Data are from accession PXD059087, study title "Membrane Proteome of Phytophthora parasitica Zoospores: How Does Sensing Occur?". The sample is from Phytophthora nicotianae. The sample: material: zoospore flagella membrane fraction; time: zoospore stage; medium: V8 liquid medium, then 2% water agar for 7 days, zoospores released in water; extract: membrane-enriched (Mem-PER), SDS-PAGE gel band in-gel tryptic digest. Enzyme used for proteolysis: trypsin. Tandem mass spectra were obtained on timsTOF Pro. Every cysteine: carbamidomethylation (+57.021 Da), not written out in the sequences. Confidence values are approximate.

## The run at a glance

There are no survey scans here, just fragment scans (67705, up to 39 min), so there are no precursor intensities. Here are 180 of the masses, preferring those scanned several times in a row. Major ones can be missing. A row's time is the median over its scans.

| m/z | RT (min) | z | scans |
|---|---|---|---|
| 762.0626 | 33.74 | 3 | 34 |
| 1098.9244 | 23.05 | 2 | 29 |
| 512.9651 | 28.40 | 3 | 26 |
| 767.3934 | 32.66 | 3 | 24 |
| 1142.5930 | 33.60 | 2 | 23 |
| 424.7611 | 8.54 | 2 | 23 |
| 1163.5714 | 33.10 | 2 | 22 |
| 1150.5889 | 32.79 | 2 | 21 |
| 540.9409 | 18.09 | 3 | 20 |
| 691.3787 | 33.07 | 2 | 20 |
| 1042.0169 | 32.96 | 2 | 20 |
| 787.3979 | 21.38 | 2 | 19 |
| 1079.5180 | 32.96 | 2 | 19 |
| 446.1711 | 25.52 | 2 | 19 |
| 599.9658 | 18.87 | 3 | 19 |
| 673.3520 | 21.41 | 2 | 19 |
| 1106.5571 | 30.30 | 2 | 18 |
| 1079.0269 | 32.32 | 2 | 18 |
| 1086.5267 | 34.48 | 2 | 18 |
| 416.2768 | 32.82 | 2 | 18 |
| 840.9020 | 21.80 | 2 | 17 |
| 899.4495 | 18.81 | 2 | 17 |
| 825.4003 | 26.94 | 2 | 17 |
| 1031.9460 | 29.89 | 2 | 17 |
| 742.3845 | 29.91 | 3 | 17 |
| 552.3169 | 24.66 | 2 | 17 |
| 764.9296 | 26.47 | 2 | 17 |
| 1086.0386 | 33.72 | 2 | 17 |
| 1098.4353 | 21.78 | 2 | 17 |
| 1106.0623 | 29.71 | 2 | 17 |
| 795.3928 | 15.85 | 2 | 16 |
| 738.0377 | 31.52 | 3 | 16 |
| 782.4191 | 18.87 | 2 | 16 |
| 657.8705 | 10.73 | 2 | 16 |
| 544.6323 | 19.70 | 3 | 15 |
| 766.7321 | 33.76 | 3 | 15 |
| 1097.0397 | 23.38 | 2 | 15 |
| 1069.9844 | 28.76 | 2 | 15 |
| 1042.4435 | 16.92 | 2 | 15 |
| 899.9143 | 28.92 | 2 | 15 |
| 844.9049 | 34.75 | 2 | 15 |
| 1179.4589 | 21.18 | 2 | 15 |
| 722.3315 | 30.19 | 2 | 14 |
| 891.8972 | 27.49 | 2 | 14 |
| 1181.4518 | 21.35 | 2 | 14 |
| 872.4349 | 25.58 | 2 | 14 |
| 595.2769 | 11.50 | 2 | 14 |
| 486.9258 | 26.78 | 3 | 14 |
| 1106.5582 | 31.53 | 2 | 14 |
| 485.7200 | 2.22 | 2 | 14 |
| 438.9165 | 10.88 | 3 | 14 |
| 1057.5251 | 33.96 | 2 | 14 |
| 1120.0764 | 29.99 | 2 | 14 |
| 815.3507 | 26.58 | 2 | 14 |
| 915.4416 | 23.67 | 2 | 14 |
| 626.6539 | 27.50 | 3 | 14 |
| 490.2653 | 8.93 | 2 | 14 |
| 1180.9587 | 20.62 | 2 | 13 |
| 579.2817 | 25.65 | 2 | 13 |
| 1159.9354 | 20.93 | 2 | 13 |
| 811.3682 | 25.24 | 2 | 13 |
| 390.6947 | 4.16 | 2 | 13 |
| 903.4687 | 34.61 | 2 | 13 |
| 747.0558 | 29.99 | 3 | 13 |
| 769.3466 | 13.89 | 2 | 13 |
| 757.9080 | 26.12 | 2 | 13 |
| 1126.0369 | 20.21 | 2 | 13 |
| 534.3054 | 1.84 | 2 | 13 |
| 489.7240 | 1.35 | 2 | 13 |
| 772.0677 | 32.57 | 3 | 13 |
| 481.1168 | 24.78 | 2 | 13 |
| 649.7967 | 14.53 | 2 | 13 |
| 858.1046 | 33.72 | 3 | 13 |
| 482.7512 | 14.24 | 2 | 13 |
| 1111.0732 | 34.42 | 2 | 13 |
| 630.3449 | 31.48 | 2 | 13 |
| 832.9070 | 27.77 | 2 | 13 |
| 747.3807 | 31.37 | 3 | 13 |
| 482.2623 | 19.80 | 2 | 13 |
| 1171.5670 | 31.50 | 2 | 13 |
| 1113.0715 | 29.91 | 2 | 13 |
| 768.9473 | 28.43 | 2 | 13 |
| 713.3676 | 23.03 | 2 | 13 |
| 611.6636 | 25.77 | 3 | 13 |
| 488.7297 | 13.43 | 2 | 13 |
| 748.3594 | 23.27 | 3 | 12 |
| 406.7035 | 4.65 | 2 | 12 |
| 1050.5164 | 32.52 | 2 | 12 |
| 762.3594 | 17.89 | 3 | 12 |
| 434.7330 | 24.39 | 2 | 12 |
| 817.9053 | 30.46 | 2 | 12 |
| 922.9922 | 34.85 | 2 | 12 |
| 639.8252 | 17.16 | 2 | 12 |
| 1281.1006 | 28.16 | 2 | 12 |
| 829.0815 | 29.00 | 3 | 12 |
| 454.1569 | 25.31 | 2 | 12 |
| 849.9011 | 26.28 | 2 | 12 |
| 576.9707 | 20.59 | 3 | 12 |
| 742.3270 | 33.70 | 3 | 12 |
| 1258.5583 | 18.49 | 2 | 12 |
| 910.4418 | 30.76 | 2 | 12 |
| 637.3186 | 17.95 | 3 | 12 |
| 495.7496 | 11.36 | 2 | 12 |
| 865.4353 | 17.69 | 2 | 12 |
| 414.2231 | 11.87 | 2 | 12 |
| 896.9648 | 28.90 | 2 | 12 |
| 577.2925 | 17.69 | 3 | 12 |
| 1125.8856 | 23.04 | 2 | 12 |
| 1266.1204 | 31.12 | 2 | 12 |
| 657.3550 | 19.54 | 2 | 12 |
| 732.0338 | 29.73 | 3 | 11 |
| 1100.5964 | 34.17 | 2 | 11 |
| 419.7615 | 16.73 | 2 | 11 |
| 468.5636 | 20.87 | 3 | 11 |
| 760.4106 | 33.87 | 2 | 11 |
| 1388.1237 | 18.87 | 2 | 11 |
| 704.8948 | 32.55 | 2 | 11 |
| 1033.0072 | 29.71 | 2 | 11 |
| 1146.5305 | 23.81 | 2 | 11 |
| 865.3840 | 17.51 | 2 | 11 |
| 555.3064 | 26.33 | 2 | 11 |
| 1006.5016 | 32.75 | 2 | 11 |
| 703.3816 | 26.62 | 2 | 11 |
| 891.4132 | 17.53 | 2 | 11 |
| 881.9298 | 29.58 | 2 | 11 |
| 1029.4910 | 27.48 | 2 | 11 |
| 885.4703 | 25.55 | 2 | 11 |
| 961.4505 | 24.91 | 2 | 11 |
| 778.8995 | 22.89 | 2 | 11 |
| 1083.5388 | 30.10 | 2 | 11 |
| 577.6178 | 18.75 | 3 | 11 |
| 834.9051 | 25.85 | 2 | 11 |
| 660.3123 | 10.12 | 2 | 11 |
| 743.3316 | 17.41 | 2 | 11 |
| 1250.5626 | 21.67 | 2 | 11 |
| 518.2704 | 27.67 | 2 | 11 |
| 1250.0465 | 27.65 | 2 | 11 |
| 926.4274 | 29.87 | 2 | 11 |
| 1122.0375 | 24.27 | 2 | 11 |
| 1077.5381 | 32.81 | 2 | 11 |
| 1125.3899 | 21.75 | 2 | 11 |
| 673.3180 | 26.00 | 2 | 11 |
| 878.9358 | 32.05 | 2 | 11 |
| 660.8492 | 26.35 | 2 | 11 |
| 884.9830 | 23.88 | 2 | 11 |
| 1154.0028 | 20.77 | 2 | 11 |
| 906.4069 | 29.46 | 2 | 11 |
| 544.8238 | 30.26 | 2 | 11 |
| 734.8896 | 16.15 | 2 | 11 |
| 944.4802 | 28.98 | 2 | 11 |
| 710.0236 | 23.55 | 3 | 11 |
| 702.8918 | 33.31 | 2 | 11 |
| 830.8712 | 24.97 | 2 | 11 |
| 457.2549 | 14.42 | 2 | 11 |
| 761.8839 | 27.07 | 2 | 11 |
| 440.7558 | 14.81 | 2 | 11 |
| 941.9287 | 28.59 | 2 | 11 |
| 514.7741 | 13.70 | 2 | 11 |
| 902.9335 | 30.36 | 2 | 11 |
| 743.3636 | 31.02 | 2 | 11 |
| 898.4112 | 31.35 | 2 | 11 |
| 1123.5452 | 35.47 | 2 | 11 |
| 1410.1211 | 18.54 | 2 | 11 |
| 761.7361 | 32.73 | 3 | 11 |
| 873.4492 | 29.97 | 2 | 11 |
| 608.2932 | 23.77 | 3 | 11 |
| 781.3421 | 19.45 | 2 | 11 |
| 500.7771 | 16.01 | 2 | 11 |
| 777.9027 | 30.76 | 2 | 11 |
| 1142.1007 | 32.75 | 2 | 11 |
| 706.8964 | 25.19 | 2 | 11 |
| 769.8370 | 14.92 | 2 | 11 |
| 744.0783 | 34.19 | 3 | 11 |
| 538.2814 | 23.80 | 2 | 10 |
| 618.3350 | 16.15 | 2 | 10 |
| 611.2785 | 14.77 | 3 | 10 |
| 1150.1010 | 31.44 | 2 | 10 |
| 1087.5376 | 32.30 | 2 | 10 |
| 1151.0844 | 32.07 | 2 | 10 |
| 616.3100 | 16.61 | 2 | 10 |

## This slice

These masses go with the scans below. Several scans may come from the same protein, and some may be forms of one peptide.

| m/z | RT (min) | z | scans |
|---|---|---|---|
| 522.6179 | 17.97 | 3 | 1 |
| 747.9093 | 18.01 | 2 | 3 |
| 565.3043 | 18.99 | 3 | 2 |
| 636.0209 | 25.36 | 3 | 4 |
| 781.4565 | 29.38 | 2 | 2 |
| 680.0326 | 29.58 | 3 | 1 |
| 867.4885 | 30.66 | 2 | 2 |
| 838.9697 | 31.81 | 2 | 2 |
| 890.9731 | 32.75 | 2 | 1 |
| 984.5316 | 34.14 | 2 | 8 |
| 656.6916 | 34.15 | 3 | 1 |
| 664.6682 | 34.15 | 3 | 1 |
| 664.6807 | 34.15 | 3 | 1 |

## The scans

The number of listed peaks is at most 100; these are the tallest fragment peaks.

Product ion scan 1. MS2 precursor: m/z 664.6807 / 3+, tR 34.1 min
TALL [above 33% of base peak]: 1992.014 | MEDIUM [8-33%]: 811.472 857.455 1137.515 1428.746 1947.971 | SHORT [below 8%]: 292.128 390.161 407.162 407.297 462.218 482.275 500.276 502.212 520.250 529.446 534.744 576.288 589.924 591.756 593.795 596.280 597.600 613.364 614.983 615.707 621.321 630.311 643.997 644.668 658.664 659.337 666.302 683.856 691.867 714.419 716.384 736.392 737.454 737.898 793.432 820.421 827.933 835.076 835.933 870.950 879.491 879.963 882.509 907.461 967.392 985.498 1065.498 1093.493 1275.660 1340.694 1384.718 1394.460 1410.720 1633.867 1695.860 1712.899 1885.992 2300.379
Putative IDs: unknown

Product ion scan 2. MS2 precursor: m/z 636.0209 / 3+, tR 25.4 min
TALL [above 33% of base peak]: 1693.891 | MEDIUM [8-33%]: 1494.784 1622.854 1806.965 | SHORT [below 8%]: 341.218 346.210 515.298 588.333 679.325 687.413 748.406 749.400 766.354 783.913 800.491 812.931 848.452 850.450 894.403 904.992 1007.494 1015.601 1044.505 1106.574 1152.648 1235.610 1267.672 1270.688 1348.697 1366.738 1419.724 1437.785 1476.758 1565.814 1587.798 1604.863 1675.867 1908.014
Putative IDs:
#1 VIAGAGAVDHSQLVELAQK	almost certain
Interpreted peaks: 341.218 = b4; 346.210 = y3; 588.333 = y5; 687.413 = y6; 800.491 = y7; 1106.574 = b12; 1152.648 = y10; 1267.672 = y11; 1348.697 = y12-H2O; 1366.738 = y12; 1437.785 = y13; 1476.758 = y14-H2O; 1494.784 = y14; 1565.814 = y15; 1604.863 = y16-H2O; 1622.854 = y16; 1675.867 = y17-H2O; 1693.891 = y17; 1806.965 = y18

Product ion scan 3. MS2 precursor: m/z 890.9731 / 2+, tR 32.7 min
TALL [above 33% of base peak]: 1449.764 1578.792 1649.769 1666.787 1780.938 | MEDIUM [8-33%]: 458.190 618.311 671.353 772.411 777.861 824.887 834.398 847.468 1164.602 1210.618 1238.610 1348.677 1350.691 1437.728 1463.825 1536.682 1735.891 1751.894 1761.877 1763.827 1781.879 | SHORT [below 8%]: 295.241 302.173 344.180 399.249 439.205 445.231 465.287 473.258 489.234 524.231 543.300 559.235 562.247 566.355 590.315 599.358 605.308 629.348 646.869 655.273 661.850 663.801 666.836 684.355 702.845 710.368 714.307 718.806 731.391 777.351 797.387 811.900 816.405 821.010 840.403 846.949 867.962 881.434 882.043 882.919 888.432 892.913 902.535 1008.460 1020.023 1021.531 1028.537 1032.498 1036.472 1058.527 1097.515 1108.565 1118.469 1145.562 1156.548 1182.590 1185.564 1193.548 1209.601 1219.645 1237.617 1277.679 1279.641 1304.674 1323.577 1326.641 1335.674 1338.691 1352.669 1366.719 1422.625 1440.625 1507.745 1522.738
Putative IDs:
#1 MVIAGAGAVDHSQLVELA	about even
Interpreted peaks: 543.300 = b6; 666.836 = b14-H2O++; 671.353 = b8; 710.368 = y15-H2O++; 1164.602 = y11-NH3; 1237.617 = b13; 1348.677 = y14-H2O; 1350.691 = b14; 1366.719 = y14; 1437.728 = y15; 1449.764 = b15; 1578.792 = b16; 1780.938 = precursor

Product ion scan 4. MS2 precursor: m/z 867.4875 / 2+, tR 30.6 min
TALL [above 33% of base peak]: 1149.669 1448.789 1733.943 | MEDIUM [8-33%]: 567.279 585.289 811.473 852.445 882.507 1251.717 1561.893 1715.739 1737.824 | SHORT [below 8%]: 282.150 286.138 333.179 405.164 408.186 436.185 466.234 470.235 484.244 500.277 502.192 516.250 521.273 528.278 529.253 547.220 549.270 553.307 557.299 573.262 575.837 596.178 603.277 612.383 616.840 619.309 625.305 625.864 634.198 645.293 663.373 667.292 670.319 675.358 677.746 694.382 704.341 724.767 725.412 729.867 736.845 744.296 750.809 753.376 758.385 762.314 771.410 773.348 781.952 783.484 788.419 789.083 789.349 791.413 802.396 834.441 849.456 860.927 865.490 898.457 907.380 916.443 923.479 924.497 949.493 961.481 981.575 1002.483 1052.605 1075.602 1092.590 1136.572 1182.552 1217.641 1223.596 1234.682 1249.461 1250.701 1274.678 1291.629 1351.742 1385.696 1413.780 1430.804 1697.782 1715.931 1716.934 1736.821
Putative IDs:
#1 GDLPTTPAVAPTLEPVR	highly likely
Interpreted peaks: 286.138 = b3; 466.234 = b5-H2O; 484.244 = b5; 500.277 = y4; 567.279 = b6-H2O; 585.289 = b6; 625.864 = y12++; 753.376 = b8; 811.473 = y7; 834.441 = b9-H2O; 852.445 = b9; 865.490 = y8-NH3; 882.507 = y8; 923.479 = b10; 981.575 = y9; 1052.605 = y10; 1149.669 = y11; 1234.682 = b13; 1250.701 = y12; 1351.742 = y13; 1430.804 = y14-H2O; 1448.789 = y14; 1561.893 = y15; 1733.943 = precursor

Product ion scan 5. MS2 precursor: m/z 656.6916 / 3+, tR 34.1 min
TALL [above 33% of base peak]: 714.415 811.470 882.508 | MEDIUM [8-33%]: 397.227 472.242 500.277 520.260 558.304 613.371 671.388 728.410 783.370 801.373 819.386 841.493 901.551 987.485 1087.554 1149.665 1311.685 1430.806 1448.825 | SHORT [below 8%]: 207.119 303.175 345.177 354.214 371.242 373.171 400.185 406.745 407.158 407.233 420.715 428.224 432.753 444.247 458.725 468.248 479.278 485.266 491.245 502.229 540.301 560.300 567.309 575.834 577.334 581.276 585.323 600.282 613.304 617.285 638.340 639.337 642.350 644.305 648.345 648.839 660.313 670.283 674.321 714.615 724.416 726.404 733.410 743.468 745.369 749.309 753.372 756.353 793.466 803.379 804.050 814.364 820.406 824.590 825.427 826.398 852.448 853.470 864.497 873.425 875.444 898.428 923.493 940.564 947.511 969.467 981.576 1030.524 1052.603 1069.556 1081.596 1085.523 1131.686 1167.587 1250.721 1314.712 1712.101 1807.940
Compared with scan 4, this peptide measures about 234.09 Da heavier. Recurring here: that scan's y4, y7, y8, y9, y10, y11 and y12. Shifted by that mass: that scan's b6 to 819.386 (b8 here), b8 to 987.485 (b10 here).
Putative IDs:
#1 SFGDLPTTPAVAPTLEPVR	almost certain
Interpreted peaks: 354.214 = y3-NH3; 371.242 = y3; 397.227 = y7-H2O++; 407.158 = b4; 432.753 = y8-H2O++; 468.248 = internal-PTTPA; 500.277 = y4; 502.229 = b5-H2O; 613.371 = y5; 617.285 = b6; 714.415 = y6; 793.466 = y7-H2O; 801.373 = b8-H2O; 811.470 = y7; 819.386 = b8; 864.497 = y8-H2O; 882.508 = y8; 898.428 = b9-H2O; 969.467 = b10-H2O; 981.576 = y9; 987.485 = b10; 1052.603 = y10; 1149.665 = y11; 1250.721 = y12; 1430.806 = y14-H2O; 1448.825 = y14

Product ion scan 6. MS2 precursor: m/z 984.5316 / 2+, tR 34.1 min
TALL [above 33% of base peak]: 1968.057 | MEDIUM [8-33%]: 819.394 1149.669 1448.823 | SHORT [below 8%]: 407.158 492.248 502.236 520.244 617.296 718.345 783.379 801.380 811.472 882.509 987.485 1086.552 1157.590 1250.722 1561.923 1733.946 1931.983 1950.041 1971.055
The same neutral mass as scan 5, at another charge and at about the same time. Recurring here: that scan's b6, b8, b10, y7, y8, y11, y12 and y14.
Putative IDs:
#1 SFGDLPTTPAVAPTLEPVR	almost certain
Interpreted peaks: 407.158 = b4; 492.248 = a5; 502.236 = b5-H2O; 520.244 = b5; 617.296 = b6; 718.345 = b7; 801.380 = b8-H2O; 811.472 = y7; 819.394 = b8; 882.509 = y8; 987.485 = b10; 1086.552 = b11; 1149.669 = y11; 1157.590 = b12; 1250.722 = y12; 1448.823 = y14; 1733.946 = y17; 1968.057 = precursor

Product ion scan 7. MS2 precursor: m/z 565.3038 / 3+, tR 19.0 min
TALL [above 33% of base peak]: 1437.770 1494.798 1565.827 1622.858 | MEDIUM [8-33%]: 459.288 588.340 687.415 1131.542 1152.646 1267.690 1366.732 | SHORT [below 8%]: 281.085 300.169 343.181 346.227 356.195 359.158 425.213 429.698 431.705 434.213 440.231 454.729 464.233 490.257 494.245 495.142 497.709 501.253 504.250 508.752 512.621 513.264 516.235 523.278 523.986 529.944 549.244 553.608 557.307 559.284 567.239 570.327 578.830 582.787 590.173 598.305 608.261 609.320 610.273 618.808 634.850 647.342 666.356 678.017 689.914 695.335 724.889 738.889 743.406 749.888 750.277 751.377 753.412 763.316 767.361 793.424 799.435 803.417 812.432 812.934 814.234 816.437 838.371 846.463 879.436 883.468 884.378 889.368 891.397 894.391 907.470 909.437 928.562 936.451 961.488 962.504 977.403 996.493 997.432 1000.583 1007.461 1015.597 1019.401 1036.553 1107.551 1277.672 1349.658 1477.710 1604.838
Relative to scan 2, the neutral mass is about 212.15 Da lighter. Recurring here: scan 2's y5, y6, y10, y12, y13, y14, y15 and y16.
Putative IDs:
#1 AGAGAVDHSQLVELAQK	almost certain
Interpreted peaks: 459.288 = y4; 504.250 = b11++; 570.327 = y5-H2O; 588.340 = y5; 687.415 = y6; 738.889 = y14-H2O++; 803.417 = y16-NH3++; 894.391 = b10; 928.562 = y8; 1015.597 = y9; 1152.646 = y10; 1366.732 = y12; 1437.770 = y13; 1494.798 = y14; 1565.827 = y15; 1604.838 = y16-H2O; 1622.858 = y16

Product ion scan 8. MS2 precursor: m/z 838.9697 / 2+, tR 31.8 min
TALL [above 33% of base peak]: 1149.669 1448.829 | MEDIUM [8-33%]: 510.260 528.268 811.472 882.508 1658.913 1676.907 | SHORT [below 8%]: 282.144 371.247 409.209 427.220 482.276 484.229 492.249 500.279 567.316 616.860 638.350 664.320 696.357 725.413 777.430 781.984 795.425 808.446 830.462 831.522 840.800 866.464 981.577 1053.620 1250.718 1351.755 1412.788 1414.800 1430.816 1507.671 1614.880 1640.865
Against scan 4, this peptide measures about 57.04 Da lighter. Recurring here: scan 4's y4, y7, y8, y9, y11, y12 and y13. Shifted by that mass: that scan's b8 to 696.357 (b7 here), b9 to 795.425 (b8 here).
Putative IDs:
#1 DLPTTPAVAPTLEPVR	almost certain
Interpreted peaks: 371.247 = y3; 409.209 = b4-H2O; 427.220 = b4; 482.276 = y4-H2O; 500.279 = y4; 510.260 = b5-H2O; 528.268 = b5; 567.316 = internal-PTTPAV; 616.860 = y12-H2O++; 696.357 = b7; 795.425 = b8; 811.472 = y7; 830.462 = precursor-NH3++; 866.464 = b9; 882.508 = y8; 981.577 = y9; 1149.669 = y11; 1250.718 = y12; 1351.755 = y13; 1430.816 = y14-H2O; 1448.829 = y14

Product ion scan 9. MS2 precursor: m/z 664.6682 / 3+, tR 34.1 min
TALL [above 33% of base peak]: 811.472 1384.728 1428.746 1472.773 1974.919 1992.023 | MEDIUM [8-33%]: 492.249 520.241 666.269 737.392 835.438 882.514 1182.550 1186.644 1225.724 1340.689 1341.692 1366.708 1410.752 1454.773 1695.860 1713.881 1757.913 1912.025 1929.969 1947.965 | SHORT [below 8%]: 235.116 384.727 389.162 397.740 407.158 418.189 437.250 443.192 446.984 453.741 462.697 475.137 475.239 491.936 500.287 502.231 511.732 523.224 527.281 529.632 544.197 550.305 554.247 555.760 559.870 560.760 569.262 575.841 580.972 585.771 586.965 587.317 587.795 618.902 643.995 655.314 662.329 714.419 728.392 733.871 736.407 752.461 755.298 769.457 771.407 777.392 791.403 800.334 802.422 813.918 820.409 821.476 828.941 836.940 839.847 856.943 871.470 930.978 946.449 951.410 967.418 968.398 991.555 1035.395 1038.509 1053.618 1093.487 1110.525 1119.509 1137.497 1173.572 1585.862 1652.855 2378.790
Putative IDs: no confident match

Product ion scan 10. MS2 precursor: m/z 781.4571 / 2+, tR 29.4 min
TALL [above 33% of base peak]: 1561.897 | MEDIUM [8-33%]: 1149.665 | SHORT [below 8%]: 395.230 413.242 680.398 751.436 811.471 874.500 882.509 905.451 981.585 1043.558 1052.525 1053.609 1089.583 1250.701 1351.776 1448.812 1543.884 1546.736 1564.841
Against scan 8, the neutral mass is about 115.03 Da lighter. Recurring here: that scan's y7, y8, y9, y11, y12, y13 and y14. Shifted by that mass: that scan's b5 to 413.242 (b4 here), b8 to 680.398 (b7 here), b9 to 751.436 (b8 here).
Putative IDs:
#1 LPTTPAVAPTLEPVR	almost certain
Interpreted peaks: 395.230 = b4-H2O; 413.242 = b4; 680.398 = b7; 751.436 = b8; 811.471 = y7; 882.509 = y8; 981.585 = y9; 1149.665 = y11; 1250.701 = y12; 1351.776 = y13; 1448.812 = y14; 1561.897 = precursor

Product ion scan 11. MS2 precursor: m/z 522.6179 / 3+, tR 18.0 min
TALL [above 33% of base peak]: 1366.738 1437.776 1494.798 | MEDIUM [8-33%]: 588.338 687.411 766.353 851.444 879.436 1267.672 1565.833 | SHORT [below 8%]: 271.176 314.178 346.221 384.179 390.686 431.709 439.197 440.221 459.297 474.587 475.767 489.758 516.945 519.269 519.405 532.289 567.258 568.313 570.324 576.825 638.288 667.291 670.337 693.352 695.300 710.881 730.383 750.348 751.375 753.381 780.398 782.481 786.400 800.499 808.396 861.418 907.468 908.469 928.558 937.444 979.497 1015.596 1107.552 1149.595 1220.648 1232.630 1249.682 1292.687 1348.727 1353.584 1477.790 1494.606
Compared with scan 7, this peptide measures about 128.06 Da lighter. Shared peaks include that scan's y4, y5, y6, y8, y9, y12, y13 and y14. Moved by the same mass, divided by the ion's charge: scan 7's b11++ to 440.221 (b9++ here).
Putative IDs:
#1 AGAVDHSQLVELAQK	almost certain
Interpreted peaks: 431.709 = b9-NH3++; 439.197 = internal-VDHS; 440.221 = b9++; 459.297 = y4; 489.758 = b10++; 516.945 = precursor-NH3+++; 568.313 = y10-NH3++; 570.324 = y5-H2O; 576.825 = y10++; 588.338 = y5; 638.288 = b7; 687.411 = y6; 710.881 = y13-NH3++; 766.353 = b8; 782.481 = y7-H2O; 800.499 = y7; 851.444 = a9; 861.418 = b9-H2O; 879.436 = b9; 928.558 = y8; 1015.596 = y9; 1107.552 = b11; 1220.648 = b12; 1267.672 = y11; 1348.727 = y12-H2O; 1366.738 = y12; 1437.776 = y13; 1477.790 = y14-NH3; 1494.798 = y14; 1565.833 = precursor

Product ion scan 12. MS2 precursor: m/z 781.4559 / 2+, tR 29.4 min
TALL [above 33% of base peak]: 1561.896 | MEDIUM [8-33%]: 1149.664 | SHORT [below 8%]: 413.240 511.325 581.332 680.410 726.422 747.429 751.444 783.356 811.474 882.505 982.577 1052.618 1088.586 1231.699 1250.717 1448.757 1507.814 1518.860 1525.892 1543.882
Same precursor as scan 10 and at about the same time. The peaks in common include scan 10's b4, b7, b8, y7, y8, y11 and y12.
Putative IDs:
#1 LPTTPAVAPTLEPVR	highly likely
Interpreted peaks: 413.240 = b4; 581.332 = b6; 680.410 = b7; 751.444 = b8; 811.474 = y7; 882.505 = y8; 1052.618 = y10; 1149.664 = y11; 1250.717 = y12; 1561.896 = precursor

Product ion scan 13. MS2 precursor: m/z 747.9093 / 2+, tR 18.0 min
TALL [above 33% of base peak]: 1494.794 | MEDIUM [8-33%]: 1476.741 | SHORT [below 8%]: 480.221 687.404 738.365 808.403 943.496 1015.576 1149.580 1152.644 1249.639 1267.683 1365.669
Relative to scan 11, the neutral mass is about 71.03 Da lighter. Shared peaks include that scan's y6, y9 and y11. Moved by the same mass: that scan's b9 to 808.403 (b8 here).
Putative IDs:
#1 GAVDHSQLVELAQK	highly likely
Interpreted peaks: 480.221 = b5; 687.404 = y6; 808.403 = b8; 1015.576 = y9; 1149.580 = b11; 1152.644 = y10; 1249.639 = y11-H2O; 1267.683 = y11; 1494.794 = precursor

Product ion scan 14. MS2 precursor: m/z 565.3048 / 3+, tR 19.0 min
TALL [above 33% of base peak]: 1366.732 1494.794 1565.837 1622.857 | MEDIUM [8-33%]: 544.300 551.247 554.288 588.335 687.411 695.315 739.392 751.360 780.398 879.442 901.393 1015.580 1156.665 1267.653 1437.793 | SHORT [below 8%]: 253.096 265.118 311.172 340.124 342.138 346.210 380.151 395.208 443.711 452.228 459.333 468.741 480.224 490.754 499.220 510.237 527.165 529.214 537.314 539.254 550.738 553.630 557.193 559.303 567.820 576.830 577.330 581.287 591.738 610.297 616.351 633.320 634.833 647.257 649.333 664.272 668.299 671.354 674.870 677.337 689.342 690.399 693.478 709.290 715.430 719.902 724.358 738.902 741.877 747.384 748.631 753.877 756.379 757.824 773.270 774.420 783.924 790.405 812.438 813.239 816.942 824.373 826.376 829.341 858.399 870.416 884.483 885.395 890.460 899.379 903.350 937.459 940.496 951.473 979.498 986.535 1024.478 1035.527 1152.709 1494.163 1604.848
The same precursor as scan 7 and at about the same time. The peaks in common include scan 7's y5, y6, y9, y12, y13, y14, y15 and y16.
Putative IDs:
#1 AGAGAVDHSQLVELAQK	almost certain
Interpreted peaks: 253.096 = internal-DH; 340.124 = internal-DHS; 346.210 = y3; 559.303 = precursor-H2O+++; 567.820 = y10-H2O++; 576.830 = y10++; 588.335 = y5; 674.870 = y12-H2O++; 687.411 = y6; 738.902 = y14-H2O++; 739.392 = y14-NH3++; 774.420 = y15-H2O++; 1015.580 = y9; 1267.653 = y11; 1366.732 = y12; 1437.793 = y13; 1494.794 = y14; 1565.837 = y15; 1604.848 = y16-H2O; 1622.857 = y16

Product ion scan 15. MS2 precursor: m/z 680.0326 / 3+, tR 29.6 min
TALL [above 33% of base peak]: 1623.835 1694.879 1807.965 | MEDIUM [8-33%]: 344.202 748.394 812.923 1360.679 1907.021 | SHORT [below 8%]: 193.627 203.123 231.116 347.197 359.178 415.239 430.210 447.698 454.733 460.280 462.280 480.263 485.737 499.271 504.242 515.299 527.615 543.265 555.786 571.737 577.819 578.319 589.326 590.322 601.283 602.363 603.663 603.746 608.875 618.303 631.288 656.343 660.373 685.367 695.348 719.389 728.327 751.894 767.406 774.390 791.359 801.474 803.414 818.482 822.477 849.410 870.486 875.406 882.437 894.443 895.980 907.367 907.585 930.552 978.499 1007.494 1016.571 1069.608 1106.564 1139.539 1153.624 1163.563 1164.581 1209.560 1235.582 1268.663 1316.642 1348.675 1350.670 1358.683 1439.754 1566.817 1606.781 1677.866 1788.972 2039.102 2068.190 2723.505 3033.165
Putative IDs:
#1 MVIAGAGAVDHSQLVELAQ[Deamidated]K	highly likely
Interpreted peaks: 203.123 = a2; 231.116 = b2; 344.202 = b3; 347.197 = y3; 415.239 = b4; 460.280 = y4; 589.326 = y5; 748.394 = y14++; 801.474 = y7; 803.414 = y16-H2O++; 895.980 = y18-NH3++; 1016.571 = y9; 1153.624 = y10; 1268.663 = y11; 1350.670 = b14; 1566.817 = y15; 1623.835 = y16; 1677.866 = y17-NH3; 1694.879 = y17; 1807.965 = y18; 1907.021 = y19

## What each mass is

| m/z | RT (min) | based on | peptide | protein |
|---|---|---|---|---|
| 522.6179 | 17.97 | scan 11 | AGAVDHSQLVELAQK | mitochondrial processing peptidase (W2LCI8) |
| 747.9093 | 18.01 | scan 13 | GAVDHSQLVELAQK | mitochondrial processing peptidase (W2LCI8) |
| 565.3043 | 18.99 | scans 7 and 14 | AGAGAVDHSQLVELAQK | mitochondrial processing peptidase (W2LCI8) |
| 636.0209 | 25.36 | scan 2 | VIAGAGAVDHSQLVELAQK | mitochondrial processing peptidase (W2LCI8) |
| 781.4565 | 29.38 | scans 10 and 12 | LPTTPAVAPTLEPVR | mitochondrial processing peptidase (W2LCI8) |
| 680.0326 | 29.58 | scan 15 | MVIAGAGAVDHSQLVELAQ[Deamidated]K | mitochondrial processing peptidase (W2LCI8) |
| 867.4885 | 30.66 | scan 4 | GDLPTTPAVAPTLEPVR | mitochondrial processing peptidase (W2LCI8) |
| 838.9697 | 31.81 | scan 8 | DLPTTPAVAPTLEPVR | mitochondrial processing peptidase (W2LCI8) |
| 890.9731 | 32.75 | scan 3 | MVIAGAGAVDHSQLVELA (only a guess) | mitochondrial processing peptidase (W2LCI8), if the peptide is right |
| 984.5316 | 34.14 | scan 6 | SFGDLPTTPAVAPTLEPVR | mitochondrial processing peptidase (W2LCI8) |
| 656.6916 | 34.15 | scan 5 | SFGDLPTTPAVAPTLEPVR | mitochondrial processing peptidase (W2LCI8) |
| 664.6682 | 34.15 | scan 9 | unknown | - |
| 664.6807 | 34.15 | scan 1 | unknown | - |

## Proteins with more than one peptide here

- Scans 2, 4, 5, 6, 7, 8, 10, 11, 12, 13, 14 and 15: 9 peptides of mitochondrial processing peptidase (AM587_10010230, W2LCI8). These scans cover residues 217-255 of its 466 residues. Scan 3 may belong here too.